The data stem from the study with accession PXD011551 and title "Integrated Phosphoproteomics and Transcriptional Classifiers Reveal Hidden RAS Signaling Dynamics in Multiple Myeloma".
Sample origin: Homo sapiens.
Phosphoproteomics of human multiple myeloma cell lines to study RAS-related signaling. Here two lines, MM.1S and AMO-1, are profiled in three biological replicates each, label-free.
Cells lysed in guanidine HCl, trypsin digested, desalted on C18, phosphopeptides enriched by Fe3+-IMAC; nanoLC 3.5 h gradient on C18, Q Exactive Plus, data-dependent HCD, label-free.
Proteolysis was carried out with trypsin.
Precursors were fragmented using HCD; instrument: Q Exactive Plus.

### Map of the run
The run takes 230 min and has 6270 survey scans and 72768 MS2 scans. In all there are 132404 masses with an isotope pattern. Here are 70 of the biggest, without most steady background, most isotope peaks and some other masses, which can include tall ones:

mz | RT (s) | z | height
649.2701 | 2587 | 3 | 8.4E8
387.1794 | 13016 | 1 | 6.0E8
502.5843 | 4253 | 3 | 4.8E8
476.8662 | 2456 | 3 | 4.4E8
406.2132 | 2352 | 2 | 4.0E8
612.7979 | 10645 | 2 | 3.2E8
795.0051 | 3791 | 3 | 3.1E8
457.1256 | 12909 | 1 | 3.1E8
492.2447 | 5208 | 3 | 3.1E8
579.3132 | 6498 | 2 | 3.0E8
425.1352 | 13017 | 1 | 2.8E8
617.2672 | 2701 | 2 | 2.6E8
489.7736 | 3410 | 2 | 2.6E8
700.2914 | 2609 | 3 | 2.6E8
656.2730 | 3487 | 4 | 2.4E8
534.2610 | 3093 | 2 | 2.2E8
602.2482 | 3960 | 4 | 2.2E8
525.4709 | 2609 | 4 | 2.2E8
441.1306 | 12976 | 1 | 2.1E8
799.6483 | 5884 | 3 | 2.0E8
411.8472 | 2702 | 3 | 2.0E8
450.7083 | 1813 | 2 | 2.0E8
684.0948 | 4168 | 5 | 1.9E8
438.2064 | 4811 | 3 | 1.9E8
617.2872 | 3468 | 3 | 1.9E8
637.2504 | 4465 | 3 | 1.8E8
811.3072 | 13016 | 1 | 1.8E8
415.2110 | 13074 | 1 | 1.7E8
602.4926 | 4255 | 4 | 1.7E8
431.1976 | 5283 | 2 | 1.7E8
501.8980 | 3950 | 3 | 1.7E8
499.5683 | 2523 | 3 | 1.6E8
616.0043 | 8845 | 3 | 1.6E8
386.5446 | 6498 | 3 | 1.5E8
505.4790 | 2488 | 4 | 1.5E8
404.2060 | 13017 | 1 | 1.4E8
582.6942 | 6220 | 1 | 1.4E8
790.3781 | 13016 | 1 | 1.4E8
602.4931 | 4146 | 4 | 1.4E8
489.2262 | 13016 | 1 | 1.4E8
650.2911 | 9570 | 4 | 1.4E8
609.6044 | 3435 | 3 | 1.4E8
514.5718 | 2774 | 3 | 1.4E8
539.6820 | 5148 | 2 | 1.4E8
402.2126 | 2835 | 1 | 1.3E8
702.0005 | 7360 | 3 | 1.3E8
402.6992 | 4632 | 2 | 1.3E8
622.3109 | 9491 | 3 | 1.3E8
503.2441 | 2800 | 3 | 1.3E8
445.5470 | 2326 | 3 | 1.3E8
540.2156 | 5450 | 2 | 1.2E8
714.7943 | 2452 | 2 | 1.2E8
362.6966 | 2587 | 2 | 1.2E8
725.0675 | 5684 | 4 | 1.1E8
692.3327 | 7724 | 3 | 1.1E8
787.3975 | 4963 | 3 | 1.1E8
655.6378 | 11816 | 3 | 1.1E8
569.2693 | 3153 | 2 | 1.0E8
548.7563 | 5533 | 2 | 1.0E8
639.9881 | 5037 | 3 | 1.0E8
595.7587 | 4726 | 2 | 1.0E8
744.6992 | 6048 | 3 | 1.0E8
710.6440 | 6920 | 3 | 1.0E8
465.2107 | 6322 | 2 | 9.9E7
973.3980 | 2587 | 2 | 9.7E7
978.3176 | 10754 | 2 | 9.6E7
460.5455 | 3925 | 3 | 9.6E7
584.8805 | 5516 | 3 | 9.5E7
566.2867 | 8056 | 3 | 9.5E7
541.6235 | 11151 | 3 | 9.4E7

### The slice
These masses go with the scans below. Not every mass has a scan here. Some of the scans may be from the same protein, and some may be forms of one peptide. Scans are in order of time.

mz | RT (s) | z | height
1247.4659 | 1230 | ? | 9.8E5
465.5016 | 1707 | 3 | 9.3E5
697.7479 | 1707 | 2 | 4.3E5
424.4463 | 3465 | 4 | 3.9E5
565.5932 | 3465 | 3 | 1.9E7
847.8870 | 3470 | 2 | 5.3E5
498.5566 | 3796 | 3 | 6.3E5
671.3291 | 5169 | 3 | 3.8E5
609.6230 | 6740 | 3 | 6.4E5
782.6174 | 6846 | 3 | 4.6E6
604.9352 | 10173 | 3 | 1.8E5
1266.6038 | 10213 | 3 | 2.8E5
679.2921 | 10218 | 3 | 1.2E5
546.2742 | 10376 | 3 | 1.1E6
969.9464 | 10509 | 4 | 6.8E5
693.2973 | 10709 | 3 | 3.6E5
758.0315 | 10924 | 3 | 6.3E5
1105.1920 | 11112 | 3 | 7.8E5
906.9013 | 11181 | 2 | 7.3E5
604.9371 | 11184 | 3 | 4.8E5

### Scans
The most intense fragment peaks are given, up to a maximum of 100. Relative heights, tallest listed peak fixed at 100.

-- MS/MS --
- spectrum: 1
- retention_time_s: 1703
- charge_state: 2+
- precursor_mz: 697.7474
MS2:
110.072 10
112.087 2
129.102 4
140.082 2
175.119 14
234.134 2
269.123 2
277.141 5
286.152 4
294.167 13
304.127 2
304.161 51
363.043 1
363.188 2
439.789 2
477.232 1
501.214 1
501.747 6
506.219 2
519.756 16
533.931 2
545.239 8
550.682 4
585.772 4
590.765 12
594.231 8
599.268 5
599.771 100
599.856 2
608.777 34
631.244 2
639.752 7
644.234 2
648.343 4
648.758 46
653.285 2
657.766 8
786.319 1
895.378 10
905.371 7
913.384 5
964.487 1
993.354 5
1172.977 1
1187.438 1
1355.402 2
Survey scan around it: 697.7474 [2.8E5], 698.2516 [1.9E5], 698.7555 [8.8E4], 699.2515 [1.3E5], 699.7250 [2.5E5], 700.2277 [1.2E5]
Call: HRS(ph)NS(ph)FSDER
Certainty: 99%
Peak assignments: 175.12 y1; 304.16 y2; 506.22 y4; 653.29 y5; 294.17 b2; 286.15 y2-18; 277.14 b2-17; 363.19 b3-98; 477.23 b4-98; 644.23 b5-98; 993.35 b8-98; 648.76 p-98(2+); 110.07 Imm-H; 112.09 Imm-R-17

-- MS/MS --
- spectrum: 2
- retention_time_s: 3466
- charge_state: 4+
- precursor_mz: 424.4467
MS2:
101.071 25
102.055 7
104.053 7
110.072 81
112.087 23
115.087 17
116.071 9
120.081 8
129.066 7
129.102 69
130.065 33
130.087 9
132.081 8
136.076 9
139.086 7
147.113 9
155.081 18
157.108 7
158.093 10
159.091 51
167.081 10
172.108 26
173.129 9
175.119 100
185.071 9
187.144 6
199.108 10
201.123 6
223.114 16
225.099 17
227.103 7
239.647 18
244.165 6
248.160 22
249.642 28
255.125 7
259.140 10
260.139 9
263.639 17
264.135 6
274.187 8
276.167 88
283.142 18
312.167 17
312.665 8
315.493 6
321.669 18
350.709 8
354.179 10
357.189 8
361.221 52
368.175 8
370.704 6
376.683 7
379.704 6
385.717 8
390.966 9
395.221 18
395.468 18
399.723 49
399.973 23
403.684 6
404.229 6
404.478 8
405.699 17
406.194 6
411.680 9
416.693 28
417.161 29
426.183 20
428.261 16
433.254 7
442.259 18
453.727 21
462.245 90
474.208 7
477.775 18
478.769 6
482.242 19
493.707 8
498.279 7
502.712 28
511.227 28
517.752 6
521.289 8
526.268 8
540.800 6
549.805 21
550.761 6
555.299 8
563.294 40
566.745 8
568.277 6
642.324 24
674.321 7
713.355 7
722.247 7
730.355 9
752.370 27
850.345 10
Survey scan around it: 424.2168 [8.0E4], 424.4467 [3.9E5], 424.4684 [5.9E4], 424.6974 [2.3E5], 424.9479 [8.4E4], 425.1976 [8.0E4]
Call: KGDRS(ph)PEPGQTWTR
Certainty: 99%
Peak assignments: 175.12 y1; 276.17 y2; 462.25 y3; 563.29 y4; 850.35 b7; 474.21 b8(2+); 502.71 b9(2+); 566.75 b10(2+); 157.11 y1-18; 158.09 y1-17; 259.14 y2-17; 223.11 y3-17(2+); 674.32 y5-17; 730.36 y6-18; 283.14 b3-18; 526.27 b5-98; 263.64 b5-98(2+); 312.17 b6-98(2+); 752.37 b7-98; 376.68 b7-98(2+); 417.16 b7-17(2+); 453.73 b9-98(2+); 493.71 b9-18(2+); 517.75 b10-98(2+); 568.28 b11-98(2+); 101.07 Imm-Q; 102.06 Imm-E; 112.09 Imm-R-17; 159.09 Imm-W

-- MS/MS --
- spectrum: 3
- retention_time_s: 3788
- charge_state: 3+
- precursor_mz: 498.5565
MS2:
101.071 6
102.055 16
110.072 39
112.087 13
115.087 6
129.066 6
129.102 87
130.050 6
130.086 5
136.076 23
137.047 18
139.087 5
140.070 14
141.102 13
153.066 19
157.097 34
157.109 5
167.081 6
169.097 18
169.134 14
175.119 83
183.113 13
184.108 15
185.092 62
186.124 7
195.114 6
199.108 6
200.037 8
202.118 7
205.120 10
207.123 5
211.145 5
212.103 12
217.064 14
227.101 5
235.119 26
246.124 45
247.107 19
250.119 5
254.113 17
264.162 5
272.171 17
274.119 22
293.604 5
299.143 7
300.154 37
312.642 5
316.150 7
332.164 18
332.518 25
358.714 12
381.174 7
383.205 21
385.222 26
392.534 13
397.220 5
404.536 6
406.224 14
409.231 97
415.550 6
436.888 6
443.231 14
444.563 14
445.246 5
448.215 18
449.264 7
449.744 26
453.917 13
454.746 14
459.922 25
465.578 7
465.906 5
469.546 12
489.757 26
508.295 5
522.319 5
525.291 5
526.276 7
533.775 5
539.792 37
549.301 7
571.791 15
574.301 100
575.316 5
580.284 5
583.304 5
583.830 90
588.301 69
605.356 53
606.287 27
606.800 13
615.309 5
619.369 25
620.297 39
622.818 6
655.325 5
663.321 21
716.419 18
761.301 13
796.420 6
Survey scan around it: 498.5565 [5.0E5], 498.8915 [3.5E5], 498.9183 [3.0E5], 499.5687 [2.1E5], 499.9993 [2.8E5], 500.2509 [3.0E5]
Call: S(ph)PSM(ox)PENLNRPR
Certainty: 85%
Peak assignments: 175.12 y1; 272.17 y2; 385.22 y6(2+); 449.74 y7(2+); 571.79 y9(2+); 615.31 y10(2+); 157.11 y1-18; 525.29 y4-17; 489.76 y8-17(2+); 539.79 y9-64(2+); 583.30 y10-64(2+); 606.80 y10-17(2+); 655.33 y11-17(2+); 167.08 b2-98; 254.11 b3-98; 465.91 p-98(3+); 102.06 Imm-E; 112.09 Imm-R-17

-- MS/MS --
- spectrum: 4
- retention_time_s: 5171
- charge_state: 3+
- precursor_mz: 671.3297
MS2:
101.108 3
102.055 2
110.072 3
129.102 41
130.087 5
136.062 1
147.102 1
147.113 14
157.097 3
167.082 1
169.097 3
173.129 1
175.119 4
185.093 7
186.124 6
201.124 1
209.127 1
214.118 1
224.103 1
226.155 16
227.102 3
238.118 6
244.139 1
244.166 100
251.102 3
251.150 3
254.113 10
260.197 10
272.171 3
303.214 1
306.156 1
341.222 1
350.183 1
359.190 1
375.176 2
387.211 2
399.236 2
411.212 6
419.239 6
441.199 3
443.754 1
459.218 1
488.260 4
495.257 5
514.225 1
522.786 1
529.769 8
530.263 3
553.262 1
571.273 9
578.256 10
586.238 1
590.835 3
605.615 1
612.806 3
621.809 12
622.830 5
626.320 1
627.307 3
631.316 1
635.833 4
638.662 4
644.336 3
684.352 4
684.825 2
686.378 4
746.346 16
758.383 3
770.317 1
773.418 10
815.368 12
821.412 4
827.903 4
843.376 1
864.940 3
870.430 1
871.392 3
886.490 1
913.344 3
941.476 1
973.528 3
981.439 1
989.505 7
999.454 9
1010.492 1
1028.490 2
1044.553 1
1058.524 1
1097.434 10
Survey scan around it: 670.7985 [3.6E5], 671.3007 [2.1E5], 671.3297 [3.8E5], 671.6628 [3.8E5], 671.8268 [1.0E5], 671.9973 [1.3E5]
Call: GKGGVTGSPEASISGS(ph)KGDLK
Certainty: 65%
Lower-ranked matches: GKGGVTGSPEASIS(ph)GSKGDLK, 35%
The site of the modification is ambiguous.
Peak assignments (top candidate): 147.11 y1; 260.20 y2; 871.39 y8; 684.83 y13(2+); 186.12 b2; 399.24 b5; 644.34 b8; 870.43 b10; 941.48 b11; 129.10 y1-18; 130.09 y1-17; 686.38 y7-98; 773.42 y8-98; 387.21 y8-98(2+); 443.75 y9-98(2+); 973.53 y10-98; 522.79 y11-98(2+); 635.83 y13-98(2+); 758.38 y16-98(2+); 864.94 y19-98(2+); 169.10 b2-17; 626.32 b8-18; 627.31 b8-17; 1010.49 b12-18; 827.90 b19-98(2+); 638.66 p-98(3+); 214.12 int. GGV; 359.19 int. ASIS; 101.11 Imm-K; 102.06 Imm-E

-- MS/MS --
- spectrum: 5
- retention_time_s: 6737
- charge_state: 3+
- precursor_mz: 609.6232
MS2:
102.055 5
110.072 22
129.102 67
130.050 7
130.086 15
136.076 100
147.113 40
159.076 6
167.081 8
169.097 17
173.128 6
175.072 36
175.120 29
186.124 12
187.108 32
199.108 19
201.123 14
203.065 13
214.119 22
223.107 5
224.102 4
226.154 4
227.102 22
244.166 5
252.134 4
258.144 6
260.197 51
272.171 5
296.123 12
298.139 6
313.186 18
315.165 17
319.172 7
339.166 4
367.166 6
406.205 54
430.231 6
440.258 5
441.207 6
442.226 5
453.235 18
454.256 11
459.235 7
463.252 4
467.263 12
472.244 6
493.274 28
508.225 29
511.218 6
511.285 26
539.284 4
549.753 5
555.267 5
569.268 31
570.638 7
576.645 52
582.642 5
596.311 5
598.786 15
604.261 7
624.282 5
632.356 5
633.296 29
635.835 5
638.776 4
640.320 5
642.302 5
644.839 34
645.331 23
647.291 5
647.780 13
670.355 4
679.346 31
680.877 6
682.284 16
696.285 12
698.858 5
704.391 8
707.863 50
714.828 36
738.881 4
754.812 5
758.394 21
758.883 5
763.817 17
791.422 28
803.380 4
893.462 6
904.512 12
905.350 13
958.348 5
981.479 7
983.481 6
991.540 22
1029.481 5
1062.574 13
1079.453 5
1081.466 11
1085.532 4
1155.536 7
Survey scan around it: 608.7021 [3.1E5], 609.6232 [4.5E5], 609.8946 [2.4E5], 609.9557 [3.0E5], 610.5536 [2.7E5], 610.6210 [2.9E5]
Call: GGVTGS(ph)PEASISGSKGDLK
Certainty: 99%
Peak assignments: 147.11 y1; 260.20 y2; 704.39 y7; 791.42 y8; 904.51 y9; 991.54 y10; 1062.57 y11; 596.31 y12(2+); 644.84 y13(2+); 214.12 b3; 315.17 b4; 129.10 y1-18; 130.09 y1-17; 635.84 y13-18(2+); 679.35 y14-98(2+); 707.86 y15-98(2+); 758.39 y16-98(2+); 441.21 b6-98; 186.12 a3; 258.14 int. GVT; 298.14 int. PEA; 102.06 Imm-E

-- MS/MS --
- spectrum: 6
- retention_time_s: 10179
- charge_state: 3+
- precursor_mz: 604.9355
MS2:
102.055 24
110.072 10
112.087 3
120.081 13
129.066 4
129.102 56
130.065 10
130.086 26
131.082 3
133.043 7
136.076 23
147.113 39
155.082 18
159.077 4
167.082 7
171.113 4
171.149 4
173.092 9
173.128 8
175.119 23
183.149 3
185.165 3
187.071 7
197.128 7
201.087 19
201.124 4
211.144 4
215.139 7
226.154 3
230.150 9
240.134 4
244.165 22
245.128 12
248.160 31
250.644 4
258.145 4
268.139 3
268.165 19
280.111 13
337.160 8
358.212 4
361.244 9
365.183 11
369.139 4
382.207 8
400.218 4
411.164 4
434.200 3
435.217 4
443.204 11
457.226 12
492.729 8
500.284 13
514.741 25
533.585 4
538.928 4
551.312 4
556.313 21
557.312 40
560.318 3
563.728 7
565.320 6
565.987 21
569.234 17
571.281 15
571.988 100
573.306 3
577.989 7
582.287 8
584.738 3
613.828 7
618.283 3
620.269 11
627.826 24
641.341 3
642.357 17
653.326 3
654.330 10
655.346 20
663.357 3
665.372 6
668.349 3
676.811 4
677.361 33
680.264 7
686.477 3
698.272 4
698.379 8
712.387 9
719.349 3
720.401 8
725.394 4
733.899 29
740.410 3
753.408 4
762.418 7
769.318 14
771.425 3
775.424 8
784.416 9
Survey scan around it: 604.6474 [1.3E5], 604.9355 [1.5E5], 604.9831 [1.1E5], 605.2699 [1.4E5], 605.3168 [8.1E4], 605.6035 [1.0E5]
Call: ASLGSLEGEAEAEASS(ph)PK
Certainty: 85%
Peak assignments: 147.11 y1; 244.17 y2; 411.16 y3; 569.23 y5; 698.27 y6; 769.32 y7; 159.08 b2; 129.10 y1-18; 130.09 y1-17; 226.15 y2-18; 400.22 y4-98; 680.26 y6-18; 131.08 a2; 102.06 Imm-E

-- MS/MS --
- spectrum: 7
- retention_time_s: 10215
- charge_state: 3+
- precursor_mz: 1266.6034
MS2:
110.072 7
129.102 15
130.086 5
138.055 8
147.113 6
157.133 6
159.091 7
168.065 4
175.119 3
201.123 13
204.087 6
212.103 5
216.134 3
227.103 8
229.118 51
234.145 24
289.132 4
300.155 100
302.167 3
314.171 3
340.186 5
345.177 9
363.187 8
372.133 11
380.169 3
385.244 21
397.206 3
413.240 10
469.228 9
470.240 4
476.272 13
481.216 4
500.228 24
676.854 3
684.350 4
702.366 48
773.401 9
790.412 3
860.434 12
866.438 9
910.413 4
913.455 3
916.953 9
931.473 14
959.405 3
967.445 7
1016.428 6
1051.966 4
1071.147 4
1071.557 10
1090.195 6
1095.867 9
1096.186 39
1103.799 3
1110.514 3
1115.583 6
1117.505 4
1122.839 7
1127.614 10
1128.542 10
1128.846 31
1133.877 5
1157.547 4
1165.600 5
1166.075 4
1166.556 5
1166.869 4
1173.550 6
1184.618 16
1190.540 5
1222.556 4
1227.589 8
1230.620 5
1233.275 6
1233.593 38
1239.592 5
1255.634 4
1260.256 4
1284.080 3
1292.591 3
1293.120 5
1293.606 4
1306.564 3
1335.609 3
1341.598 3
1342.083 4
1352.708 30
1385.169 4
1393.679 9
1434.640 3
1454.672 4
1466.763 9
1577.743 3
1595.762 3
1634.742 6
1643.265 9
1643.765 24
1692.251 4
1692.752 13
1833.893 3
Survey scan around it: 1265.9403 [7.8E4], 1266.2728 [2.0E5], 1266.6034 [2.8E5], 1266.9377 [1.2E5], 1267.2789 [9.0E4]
Call: VEAIPNC(cam)KSEEETS(ph)PLVTHQNPAGPVASAPELESK picked at isotope +2
Certainty: 60%
Lower-ranked matches: VEAIPNC(cam)KS(ph)EEETSPLVTHQNPAGPVASAPELESK picked at isotope +2, 30%; VEAIPNC(cam)KSEEET(ph)SPLVTHQNPAGPVASAPELESK picked at isotope +2, 10%
The site of the modification is ambiguous.
Peak assignments (top candidate): 147.11 y1; 234.15 y2; 363.19 y3; 476.27 y4; 702.37 y6; 773.40 y7; 860.43 y8; 931.47 y9; 1184.62 y12; 1255.63 y13; 1352.71 y14; 676.85 y14(2+); 1466.76 y15; 866.44 y17(2+); 916.95 y18(2+); 1071.56 y21(2+); 1643.77 y30(2+); 1692.25 y31(2+); 229.12 b2; 300.16 b3; 413.24 b4; 1128.54 b10; 1222.56 b21(2+); 129.10 y1-18; 130.09 y1-17; 216.13 y2-18; 345.18 y3-18; 684.35 y6-18; 913.46 y9-18; 1393.68 y27-98(2+); 1577.74 y29-18(2+); 1634.74 y30-18(2+); 1643.27 y31-98(2+); 1110.51 b10-18; 1173.55 b21-98(2+); 201.12 a2; 385.24 a4; 1233.28 p-98(3+); 1260.26 p-17(3+); 212.10 int. PN; 227.10 int. PE; 289.13 int. C(cam)K; 314.17 int. EAI; 340.19 int. PEL; 372.13 int. PNC(cam); 380.17 int. HQN; 469.23 int. PELE; 481.22 int. THQN; 500.23 int. PNC(cam)K; 110.07 Imm-H; 1692.75 y31(2+)+i

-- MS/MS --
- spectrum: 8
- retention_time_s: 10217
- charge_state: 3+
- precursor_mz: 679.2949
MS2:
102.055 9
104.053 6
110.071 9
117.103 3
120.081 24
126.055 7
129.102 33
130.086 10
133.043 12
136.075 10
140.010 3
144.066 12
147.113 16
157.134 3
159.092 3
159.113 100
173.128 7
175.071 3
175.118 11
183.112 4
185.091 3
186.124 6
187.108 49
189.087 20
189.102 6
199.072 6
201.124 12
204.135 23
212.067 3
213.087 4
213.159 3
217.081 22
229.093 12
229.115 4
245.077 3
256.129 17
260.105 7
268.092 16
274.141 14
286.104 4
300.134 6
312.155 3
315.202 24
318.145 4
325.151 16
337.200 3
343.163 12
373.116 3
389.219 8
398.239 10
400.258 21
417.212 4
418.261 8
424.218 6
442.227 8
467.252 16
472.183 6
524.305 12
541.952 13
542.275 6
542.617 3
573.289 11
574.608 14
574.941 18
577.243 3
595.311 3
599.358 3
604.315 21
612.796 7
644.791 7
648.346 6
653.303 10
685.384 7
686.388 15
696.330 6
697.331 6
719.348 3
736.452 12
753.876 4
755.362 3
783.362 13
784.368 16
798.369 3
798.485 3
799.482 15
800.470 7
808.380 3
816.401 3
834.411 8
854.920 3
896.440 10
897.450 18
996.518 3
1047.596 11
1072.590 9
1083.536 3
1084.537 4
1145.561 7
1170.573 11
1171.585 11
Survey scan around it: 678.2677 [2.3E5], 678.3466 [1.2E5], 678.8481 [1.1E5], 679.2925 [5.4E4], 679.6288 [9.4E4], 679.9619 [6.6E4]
Call: DTS(ph)FTVC(cam)PDVPRT(ph)PVGK
Certainty: 55%
Lower-ranked matches: DTSFT(ph)VC(cam)PDVPRT(ph)PVGK, 40%
The site of the modification is ambiguous.
Peak assignments (top candidate): 147.11 y1; 204.14 y2; 400.26 y4; 834.41 y7; 467.25 y8(2+); 1145.56 y10; 573.29 y10(2+); 653.30 y11(2+); 217.08 b2; 129.10 y1-18; 130.09 y1-17; 186.12 y2-18; 187.11 y2-17; 719.35 y6-18; 736.45 y7-98; 816.40 y7-18; 418.26 y8-98(2+); 1047.60 y10-98; 524.31 y10-98(2+); 604.32 y11-98(2+); 644.79 y11-17(2+); 199.07 b2-18; 286.10 b3-98; 189.09 a2; 312.16 int. PDV; 373.12 int. C(cam)PD; 472.18 int. VC(cam)PD; 120.08 Imm-F; 133.04 Imm-C(cam)

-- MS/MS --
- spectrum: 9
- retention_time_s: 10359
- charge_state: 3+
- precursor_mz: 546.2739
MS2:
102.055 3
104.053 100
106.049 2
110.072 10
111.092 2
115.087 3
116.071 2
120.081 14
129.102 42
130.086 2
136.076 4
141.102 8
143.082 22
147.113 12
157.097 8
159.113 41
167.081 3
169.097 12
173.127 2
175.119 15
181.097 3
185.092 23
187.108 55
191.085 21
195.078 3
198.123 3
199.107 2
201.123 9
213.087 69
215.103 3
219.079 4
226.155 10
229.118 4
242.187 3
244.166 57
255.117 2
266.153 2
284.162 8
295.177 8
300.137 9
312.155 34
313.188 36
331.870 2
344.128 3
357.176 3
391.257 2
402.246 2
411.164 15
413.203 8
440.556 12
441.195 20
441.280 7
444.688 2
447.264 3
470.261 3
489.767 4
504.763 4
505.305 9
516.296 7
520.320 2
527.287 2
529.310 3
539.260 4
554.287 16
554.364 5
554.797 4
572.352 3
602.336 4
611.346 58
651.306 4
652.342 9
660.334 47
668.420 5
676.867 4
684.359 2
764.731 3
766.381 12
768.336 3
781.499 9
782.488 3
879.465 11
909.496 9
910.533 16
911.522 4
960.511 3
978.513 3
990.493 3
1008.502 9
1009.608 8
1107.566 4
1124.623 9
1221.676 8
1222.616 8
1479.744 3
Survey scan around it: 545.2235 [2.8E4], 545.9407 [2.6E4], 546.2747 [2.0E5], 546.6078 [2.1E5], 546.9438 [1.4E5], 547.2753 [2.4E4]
Call: VSMPDVELNLKS(ph)PK
Certainty: 99%
Peak assignments: 147.11 y1; 244.17 y2; 411.16 y3; 539.26 y4; 652.34 y5; 766.38 y6; 879.47 y7; 1008.50 y8; 504.76 y8(2+); 1107.57 y9; 554.29 y9(2+); 1222.62 y10; 660.33 y11(2+); 440.56 y11(3+); 187.11 b2; 129.10 y1-18; 130.09 y1-17; 226.16 y2-18; 313.19 y3-98; 157.10 y3-98(2+); 441.28 y4-98; 554.36 y5-98; 668.42 y6-98; 781.50 y7-98; 391.26 y7-98(2+); 910.53 y8-98; 990.49 y8-18; 1009.61 y9-98; 505.31 y9-98(2+); 1124.62 y10-98; 1221.68 y11-98; 611.35 y11-98(2+); 676.87 y12-98(2+); 169.10 b2-18; 300.14 b3-18; 159.11 a2; 185.09 int. PD-28; 191.09 int. SM-28; 201.12 int. VE-28; 213.09 int. PD; 215.10 int. DV; 219.08 int. SM; 229.12 int. VE; 242.19 int. LK; 312.16 int. PDV; 344.13 int. MPD; 357.18 int. ELN; 441.20 int. PDVE; 470.26 int. ELNL; 102.06 Imm-E; 104.05 Imm-M

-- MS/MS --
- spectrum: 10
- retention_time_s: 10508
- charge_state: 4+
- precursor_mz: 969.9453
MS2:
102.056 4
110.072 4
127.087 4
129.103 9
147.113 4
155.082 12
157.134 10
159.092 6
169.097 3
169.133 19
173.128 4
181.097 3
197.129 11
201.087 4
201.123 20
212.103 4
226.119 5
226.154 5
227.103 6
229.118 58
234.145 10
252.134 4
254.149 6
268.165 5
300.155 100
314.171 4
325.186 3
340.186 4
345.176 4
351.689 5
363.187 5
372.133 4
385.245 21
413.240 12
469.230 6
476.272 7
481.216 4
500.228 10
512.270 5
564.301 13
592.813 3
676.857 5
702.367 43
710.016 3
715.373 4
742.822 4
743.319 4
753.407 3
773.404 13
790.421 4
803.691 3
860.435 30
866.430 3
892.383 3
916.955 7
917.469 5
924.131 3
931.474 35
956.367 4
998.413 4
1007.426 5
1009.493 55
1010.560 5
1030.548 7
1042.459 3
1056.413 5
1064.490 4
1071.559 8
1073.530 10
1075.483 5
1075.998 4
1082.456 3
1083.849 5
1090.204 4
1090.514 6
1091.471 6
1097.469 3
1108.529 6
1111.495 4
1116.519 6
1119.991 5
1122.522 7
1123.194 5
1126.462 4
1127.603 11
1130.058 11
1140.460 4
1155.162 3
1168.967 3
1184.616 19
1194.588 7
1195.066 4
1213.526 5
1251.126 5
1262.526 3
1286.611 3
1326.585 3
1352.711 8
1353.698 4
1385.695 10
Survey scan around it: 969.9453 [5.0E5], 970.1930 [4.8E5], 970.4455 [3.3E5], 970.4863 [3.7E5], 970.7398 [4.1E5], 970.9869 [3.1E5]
Call: VEAIPNC(cam)KS(ph)EEETS(ph)PLVTHQNPAGPVASAPELESK picked at isotope +1
Certainty: 60%
Lower-ranked matches: VEAIPNC(cam)KSEEET(ph)S(ph)PLVTHQNPAGPVASAPELESK picked at isotope +1, 25%; VEAIPNC(cam)KS(ph)EEET(ph)SPLVTHQNPAGPVASAPELESK picked at isotope +1, 10%
The site of the modification is ambiguous.
Peak assignments (top candidate): 147.11 y1; 234.15 y2; 363.19 y3; 476.27 y4; 702.37 y6; 351.69 y6(2+); 773.40 y7; 860.44 y8; 931.47 y9; 1030.55 y10; 1127.60 y11; 564.30 y11(2+); 1184.62 y12; 592.81 y12(2+); 1352.71 y14; 676.86 y14(2+); 866.43 y17(2+); 916.96 y18(2+); 1071.56 y21(2+); 229.12 b2; 300.16 b3; 413.24 b4; 1262.53 b21(2+); 129.10 y1-18; 345.18 y3-18; 201.12 a2; 385.25 a4; 127.09 int. GP-28; 155.08 int. GP; 169.10 int. PA; 169.13 int. PV-28; 197.13 int. PV; 201.09 int. EA; 212.10 int. PN; 226.12 int. PAG; 227.10 int. PE; 254.15 int. GPV; 268.17 int. PVA; 314.17 int. EAI; 325.19 int. IPN; 340.19 int. PEL; 372.13 int. PNC(cam); 469.23 int. PELE; 481.22 int. THQN; 500.23 int. PNC(cam)K; 102.06 Imm-E; 110.07 Imm-H

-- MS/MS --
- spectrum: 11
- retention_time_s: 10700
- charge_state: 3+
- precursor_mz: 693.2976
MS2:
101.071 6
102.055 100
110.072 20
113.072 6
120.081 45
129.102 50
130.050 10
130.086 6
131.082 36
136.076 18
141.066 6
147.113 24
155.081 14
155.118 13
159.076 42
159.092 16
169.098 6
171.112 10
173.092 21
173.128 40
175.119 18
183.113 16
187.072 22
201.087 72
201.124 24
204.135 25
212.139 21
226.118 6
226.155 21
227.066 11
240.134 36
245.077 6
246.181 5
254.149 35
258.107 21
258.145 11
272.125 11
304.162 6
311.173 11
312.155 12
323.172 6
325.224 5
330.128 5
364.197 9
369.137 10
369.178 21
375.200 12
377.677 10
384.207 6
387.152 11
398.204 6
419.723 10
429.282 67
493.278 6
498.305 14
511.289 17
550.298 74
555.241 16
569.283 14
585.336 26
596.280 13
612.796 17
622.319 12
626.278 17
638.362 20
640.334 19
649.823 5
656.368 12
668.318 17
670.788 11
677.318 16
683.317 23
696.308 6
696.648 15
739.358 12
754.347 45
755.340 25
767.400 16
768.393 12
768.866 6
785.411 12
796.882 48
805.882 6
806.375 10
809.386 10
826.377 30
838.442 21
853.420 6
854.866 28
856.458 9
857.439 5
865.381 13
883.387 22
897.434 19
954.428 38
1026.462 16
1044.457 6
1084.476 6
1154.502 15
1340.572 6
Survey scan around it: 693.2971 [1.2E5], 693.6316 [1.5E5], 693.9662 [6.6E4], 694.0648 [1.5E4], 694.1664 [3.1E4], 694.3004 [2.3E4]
Call: ASLGS(ph)LEGEAEAEASS(ph)PKGK
Certainty: 98%
Peak assignments: 147.11 y1; 204.14 y2; 429.28 y4; 596.28 y5; 683.32 y6; 754.35 y7; 377.68 y7(2+); 883.39 y8; 954.43 y9; 1154.50 y11; 1340.57 y13; 670.79 y13(2+); 159.08 b2; 129.10 y1-18; 130.09 y1-17; 498.31 y5-98; 585.34 y6-98; 656.37 y7-98; 785.41 y8-98; 865.38 y8-18; 856.46 y9-98; 854.87 y17-98(2+); 141.07 b2-18; 254.15 b3-18; 311.17 b4-18; 398.20 b5-98; 511.29 b6-98; 640.33 b7-98; 897.43 b10-98; 1026.46 b11-98; 131.08 a2; 240.13 int. SLG-18; 258.11 int. GEA; 258.15 int. SLG; 272.13 int. AEA; 330.13 int. EAE; 387.15 int. EGEA; 102.06 Imm-E

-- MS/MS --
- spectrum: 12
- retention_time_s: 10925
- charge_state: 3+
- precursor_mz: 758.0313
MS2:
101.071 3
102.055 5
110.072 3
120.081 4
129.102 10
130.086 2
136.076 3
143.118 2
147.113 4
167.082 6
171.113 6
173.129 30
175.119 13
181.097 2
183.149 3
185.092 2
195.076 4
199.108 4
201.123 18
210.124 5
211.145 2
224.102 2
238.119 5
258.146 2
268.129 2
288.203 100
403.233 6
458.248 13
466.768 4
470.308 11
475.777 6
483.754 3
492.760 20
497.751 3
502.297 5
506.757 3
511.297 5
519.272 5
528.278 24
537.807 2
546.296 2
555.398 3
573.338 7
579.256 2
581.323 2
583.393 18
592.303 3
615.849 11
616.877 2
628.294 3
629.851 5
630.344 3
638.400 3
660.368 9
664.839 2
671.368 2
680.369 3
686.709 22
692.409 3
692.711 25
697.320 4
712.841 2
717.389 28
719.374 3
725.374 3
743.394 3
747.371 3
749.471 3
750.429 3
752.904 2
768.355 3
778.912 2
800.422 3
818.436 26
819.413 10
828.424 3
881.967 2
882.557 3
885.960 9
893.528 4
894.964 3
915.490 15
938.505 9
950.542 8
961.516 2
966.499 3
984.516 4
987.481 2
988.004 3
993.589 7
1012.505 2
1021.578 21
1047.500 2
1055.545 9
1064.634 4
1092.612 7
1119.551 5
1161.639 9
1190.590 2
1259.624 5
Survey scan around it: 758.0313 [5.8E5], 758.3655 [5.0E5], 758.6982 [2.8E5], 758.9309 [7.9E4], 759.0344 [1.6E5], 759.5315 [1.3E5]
Call: TVIRLPS(ph)GSGAAS(ph)PTGSAVDIR
Certainty: 55%
Lower-ranked matches: TVIRLPSGS(ph)GAAS(ph)PTGSAVDIR, 45%
The site of the modification is ambiguous.
Peak assignments (top candidate): 175.12 y1; 288.20 y2; 403.23 y3; 502.30 y4; 573.34 y5; 660.37 y6; 717.39 y7; 818.44 y8; 915.49 y9; 458.25 y9(2+); 201.12 b2; 470.31 b4; 583.39 b5; 1119.55 b11; 1190.59 b12; 800.42 y8-18; 984.52 y10-98; 492.76 y10-98(2+); 1055.55 y11-98; 528.28 y11-98(2+); 592.30 y13-98(2+); 749.47 b7-98; 893.53 b9-98; 950.54 b10-98; 475.78 b10-98(2+); 1021.58 b11-98; 511.30 b11-98(2+); 1092.61 b12-98; 1259.62 b13-98; 173.13 a2; 555.40 a5; 725.37 p-98(3+); 143.12 int. AV-28; 171.11 int. AV; 181.10 int. PT-18; 183.15 int. LP-28; 199.11 int. PT; 211.15 int. LP; 258.15 int. SAV

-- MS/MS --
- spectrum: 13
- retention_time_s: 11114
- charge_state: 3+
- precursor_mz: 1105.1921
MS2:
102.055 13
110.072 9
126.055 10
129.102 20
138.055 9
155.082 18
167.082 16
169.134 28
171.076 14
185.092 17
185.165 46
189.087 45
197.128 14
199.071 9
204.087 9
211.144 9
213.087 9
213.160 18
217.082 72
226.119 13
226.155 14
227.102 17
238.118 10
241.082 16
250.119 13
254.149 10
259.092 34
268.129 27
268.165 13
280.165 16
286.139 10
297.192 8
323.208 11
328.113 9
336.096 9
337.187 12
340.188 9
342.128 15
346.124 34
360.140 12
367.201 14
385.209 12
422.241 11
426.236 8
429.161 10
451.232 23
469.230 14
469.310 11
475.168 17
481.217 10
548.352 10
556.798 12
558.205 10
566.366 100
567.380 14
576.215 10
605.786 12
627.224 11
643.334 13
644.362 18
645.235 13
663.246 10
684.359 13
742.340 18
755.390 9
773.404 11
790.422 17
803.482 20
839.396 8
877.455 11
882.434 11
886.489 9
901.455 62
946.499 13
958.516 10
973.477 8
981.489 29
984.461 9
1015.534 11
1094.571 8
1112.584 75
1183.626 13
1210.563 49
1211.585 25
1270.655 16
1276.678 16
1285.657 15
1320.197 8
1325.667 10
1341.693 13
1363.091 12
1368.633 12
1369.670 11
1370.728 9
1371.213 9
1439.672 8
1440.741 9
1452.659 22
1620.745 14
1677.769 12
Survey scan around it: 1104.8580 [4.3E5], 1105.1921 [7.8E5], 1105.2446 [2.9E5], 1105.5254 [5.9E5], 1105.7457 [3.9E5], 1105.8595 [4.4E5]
Call: SEEETSPLVTHQNPAGPVASAPELES(ph)KESVL picked at isotope +1
Certainty: 60%
Lower-ranked matches: SEEETSPLVTHQNPAGPVASAPELESKES(ph)VL picked at isotope +1, 35%
The site of the modification is ambiguous.
Peak assignments (top candidate): 742.34 y6; 984.46 y8; 1368.63 y12; 1439.67 y13; 882.43 y17(2+); 1325.67 y25(2+); 217.08 b2; 346.12 b3; 475.17 b4; 576.22 b5; 663.25 b6; 1210.56 b11; 605.79 b11(2+); 1452.66 b13; 1620.75 b15; 1677.77 b16; 839.40 b16(2+); 213.16 y2-18; 644.36 y6-98; 773.40 y7-98; 886.49 y8-98; 1015.53 y9-98; 1112.58 y10-98; 556.80 y10-98(2+); 1183.63 y11-98; 1270.66 y12-98; 1341.69 y13-98; 1440.74 y14-98; 1211.59 y23-18(2+); 1276.68 y25-98(2+); 1320.20 y26-98(2+); 1370.73 y27-98(2+); 199.07 b2-18; 328.11 b3-18; 558.21 b5-18; 645.24 b6-18; 189.09 a2; 226.12 int. PAG; 254.15 int. GPV; 268.13 int. TSP-18; 268.17 int. PVA; 286.14 int. TSP; 340.19 int. PEL; 342.13 int. EET-18; 360.14 int. EET; 422.24 int. PAGPV; 426.24 int. PVASA; 469.23 int. PELE; 481.22 int. THQN; 102.06 Imm-E; 110.07 Imm-H

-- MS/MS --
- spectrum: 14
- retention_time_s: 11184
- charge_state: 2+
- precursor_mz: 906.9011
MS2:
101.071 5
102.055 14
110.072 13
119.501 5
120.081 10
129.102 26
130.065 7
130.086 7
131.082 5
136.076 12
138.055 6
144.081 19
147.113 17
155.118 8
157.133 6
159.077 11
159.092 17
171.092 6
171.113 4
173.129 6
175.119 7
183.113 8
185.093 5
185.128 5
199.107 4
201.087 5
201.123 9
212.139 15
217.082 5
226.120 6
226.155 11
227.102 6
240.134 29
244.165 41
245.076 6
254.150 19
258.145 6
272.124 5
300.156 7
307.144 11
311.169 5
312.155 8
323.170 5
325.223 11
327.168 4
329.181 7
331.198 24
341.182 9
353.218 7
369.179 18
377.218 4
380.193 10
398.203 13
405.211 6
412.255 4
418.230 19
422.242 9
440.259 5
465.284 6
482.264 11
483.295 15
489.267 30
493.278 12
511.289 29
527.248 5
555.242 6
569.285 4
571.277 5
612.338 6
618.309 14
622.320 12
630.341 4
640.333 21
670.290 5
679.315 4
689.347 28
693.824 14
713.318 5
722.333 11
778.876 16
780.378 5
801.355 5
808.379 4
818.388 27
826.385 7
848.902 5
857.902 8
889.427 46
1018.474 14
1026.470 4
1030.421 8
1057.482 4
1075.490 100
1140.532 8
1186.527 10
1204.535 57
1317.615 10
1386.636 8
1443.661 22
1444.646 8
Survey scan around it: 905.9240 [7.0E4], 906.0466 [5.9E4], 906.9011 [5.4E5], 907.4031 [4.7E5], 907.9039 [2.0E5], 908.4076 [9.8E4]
The same neutral mass as scan 6, at another charge, but 17 min later. A modification may sit on another residue here, which would move the fragments between the two sites. The peaks in common include scan 6's b2, y1 and y2.
Call: ASLGS(ph)LEGEAEAEASSPK
Certainty: 99%
Peak assignments: 147.11 y1; 244.17 y2; 331.20 y3; 418.23 y4; 489.27 y5; 618.31 y6; 689.35 y7; 818.39 y8; 889.43 y9; 1018.47 y10; 1075.49 y11; 1204.54 y12; 1317.62 y13; 159.08 b2; 329.18 b4; 129.10 y1-18; 130.09 y1-17; 226.16 y2-18; 801.36 y8-17; 1057.48 y11-18; 1186.53 y12-18; 1386.64 y14-98; 693.82 y14-98(2+); 1443.66 y15-98; 722.33 y15-98(2+); 778.88 y16-98(2+); 254.15 b3-18; 311.17 b4-18; 398.20 b5-98; 511.29 b6-98; 640.33 b7-98; 1026.47 b11-98; 131.08 a2; 171.11 int. LG; 173.13 int. SL-28; 183.11 int. SL-18; 185.09 int. SP; 201.09 int. EA; 201.12 int. SL; 240.13 int. SLG-18; 258.15 int. SLG; 272.12 int. AEA; 300.16 int. LEG; 102.06 Imm-E

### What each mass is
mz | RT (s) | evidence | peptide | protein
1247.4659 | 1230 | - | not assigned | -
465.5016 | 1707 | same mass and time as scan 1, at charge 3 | HRS(ph)NS(ph)FSDER | AHNAK
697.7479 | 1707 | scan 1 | HRS(ph)NS(ph)FSDER | AHNAK
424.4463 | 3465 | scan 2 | KGDRS(ph)PEPGQTWTR | AHNAK
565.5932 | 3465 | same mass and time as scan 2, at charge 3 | KGDRS(ph)PEPGQTWTR | AHNAK
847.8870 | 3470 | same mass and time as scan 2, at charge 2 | KGDRS(ph)PEPGQTWTR | AHNAK
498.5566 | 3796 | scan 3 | S(ph)PSM(ox)PENLNRPR | CDC25C
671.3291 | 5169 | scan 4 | GKGGVTGSPEASISGS(ph)KGDLK (site uncertain) | AHNAK
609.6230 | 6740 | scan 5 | GGVTGS(ph)PEASISGSKGDLK | AHNAK
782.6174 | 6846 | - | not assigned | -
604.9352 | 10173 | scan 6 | ASLGSLEGEAEAEASS(ph)PK | AHNAK
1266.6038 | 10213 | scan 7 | VEAIPNC(cam)KSEEETS(ph)PLVTHQNPAGPVASAPELESK picked at isotope +2 (site uncertain) | SLC1A4
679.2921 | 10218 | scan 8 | DTS(ph)FTVC(cam)PDVPRT(ph)PVGK (site uncertain) | CDC25C
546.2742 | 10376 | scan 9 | VSMPDVELNLKS(ph)PK | AHNAK
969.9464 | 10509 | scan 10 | VEAIPNC(cam)KS(ph)EEETS(ph)PLVTHQNPAGPVASAPELESK picked at isotope +1 (site uncertain) | SLC1A4
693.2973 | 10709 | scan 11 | ASLGS(ph)LEGEAEAEASS(ph)PKGK | AHNAK
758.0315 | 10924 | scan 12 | TVIRLPS(ph)GSGAAS(ph)PTGSAVDIR (site uncertain) | AHNAK
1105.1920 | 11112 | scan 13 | SEEETSPLVTHQNPAGPVASAPELES(ph)KESVL picked at isotope +1 (site uncertain) | SLC1A4
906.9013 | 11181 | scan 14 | ASLGS(ph)LEGEAEAEASSPK | AHNAK
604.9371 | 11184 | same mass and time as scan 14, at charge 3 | ASLGS(ph)LEGEAEAEASSPK | AHNAK

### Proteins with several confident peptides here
- Scans 1, 2, 4, 5, 6, 9, 11, 12 and 14: 8 peptides of Neuroblast differentiation-associated protein AHNAK (AHNAK, Q09666). These scans cover residues 89-102, 204-225, 3415-3428, 5724-5744, 5748-5767 and 5778-5787 of its 5890 residues.
- Scans 3 and 8: 2 peptides of M-phase inducer phosphatase 3 (CDC25C, P30307). These scans cover residues 36-52 and 214-225 of its 473 residues.
- Scans 7, 10 and 13: 2 peptides of Neutral amino acid transporter A (SLC1A4, P43007). These scans cover residues 494-532 of its 532 residues.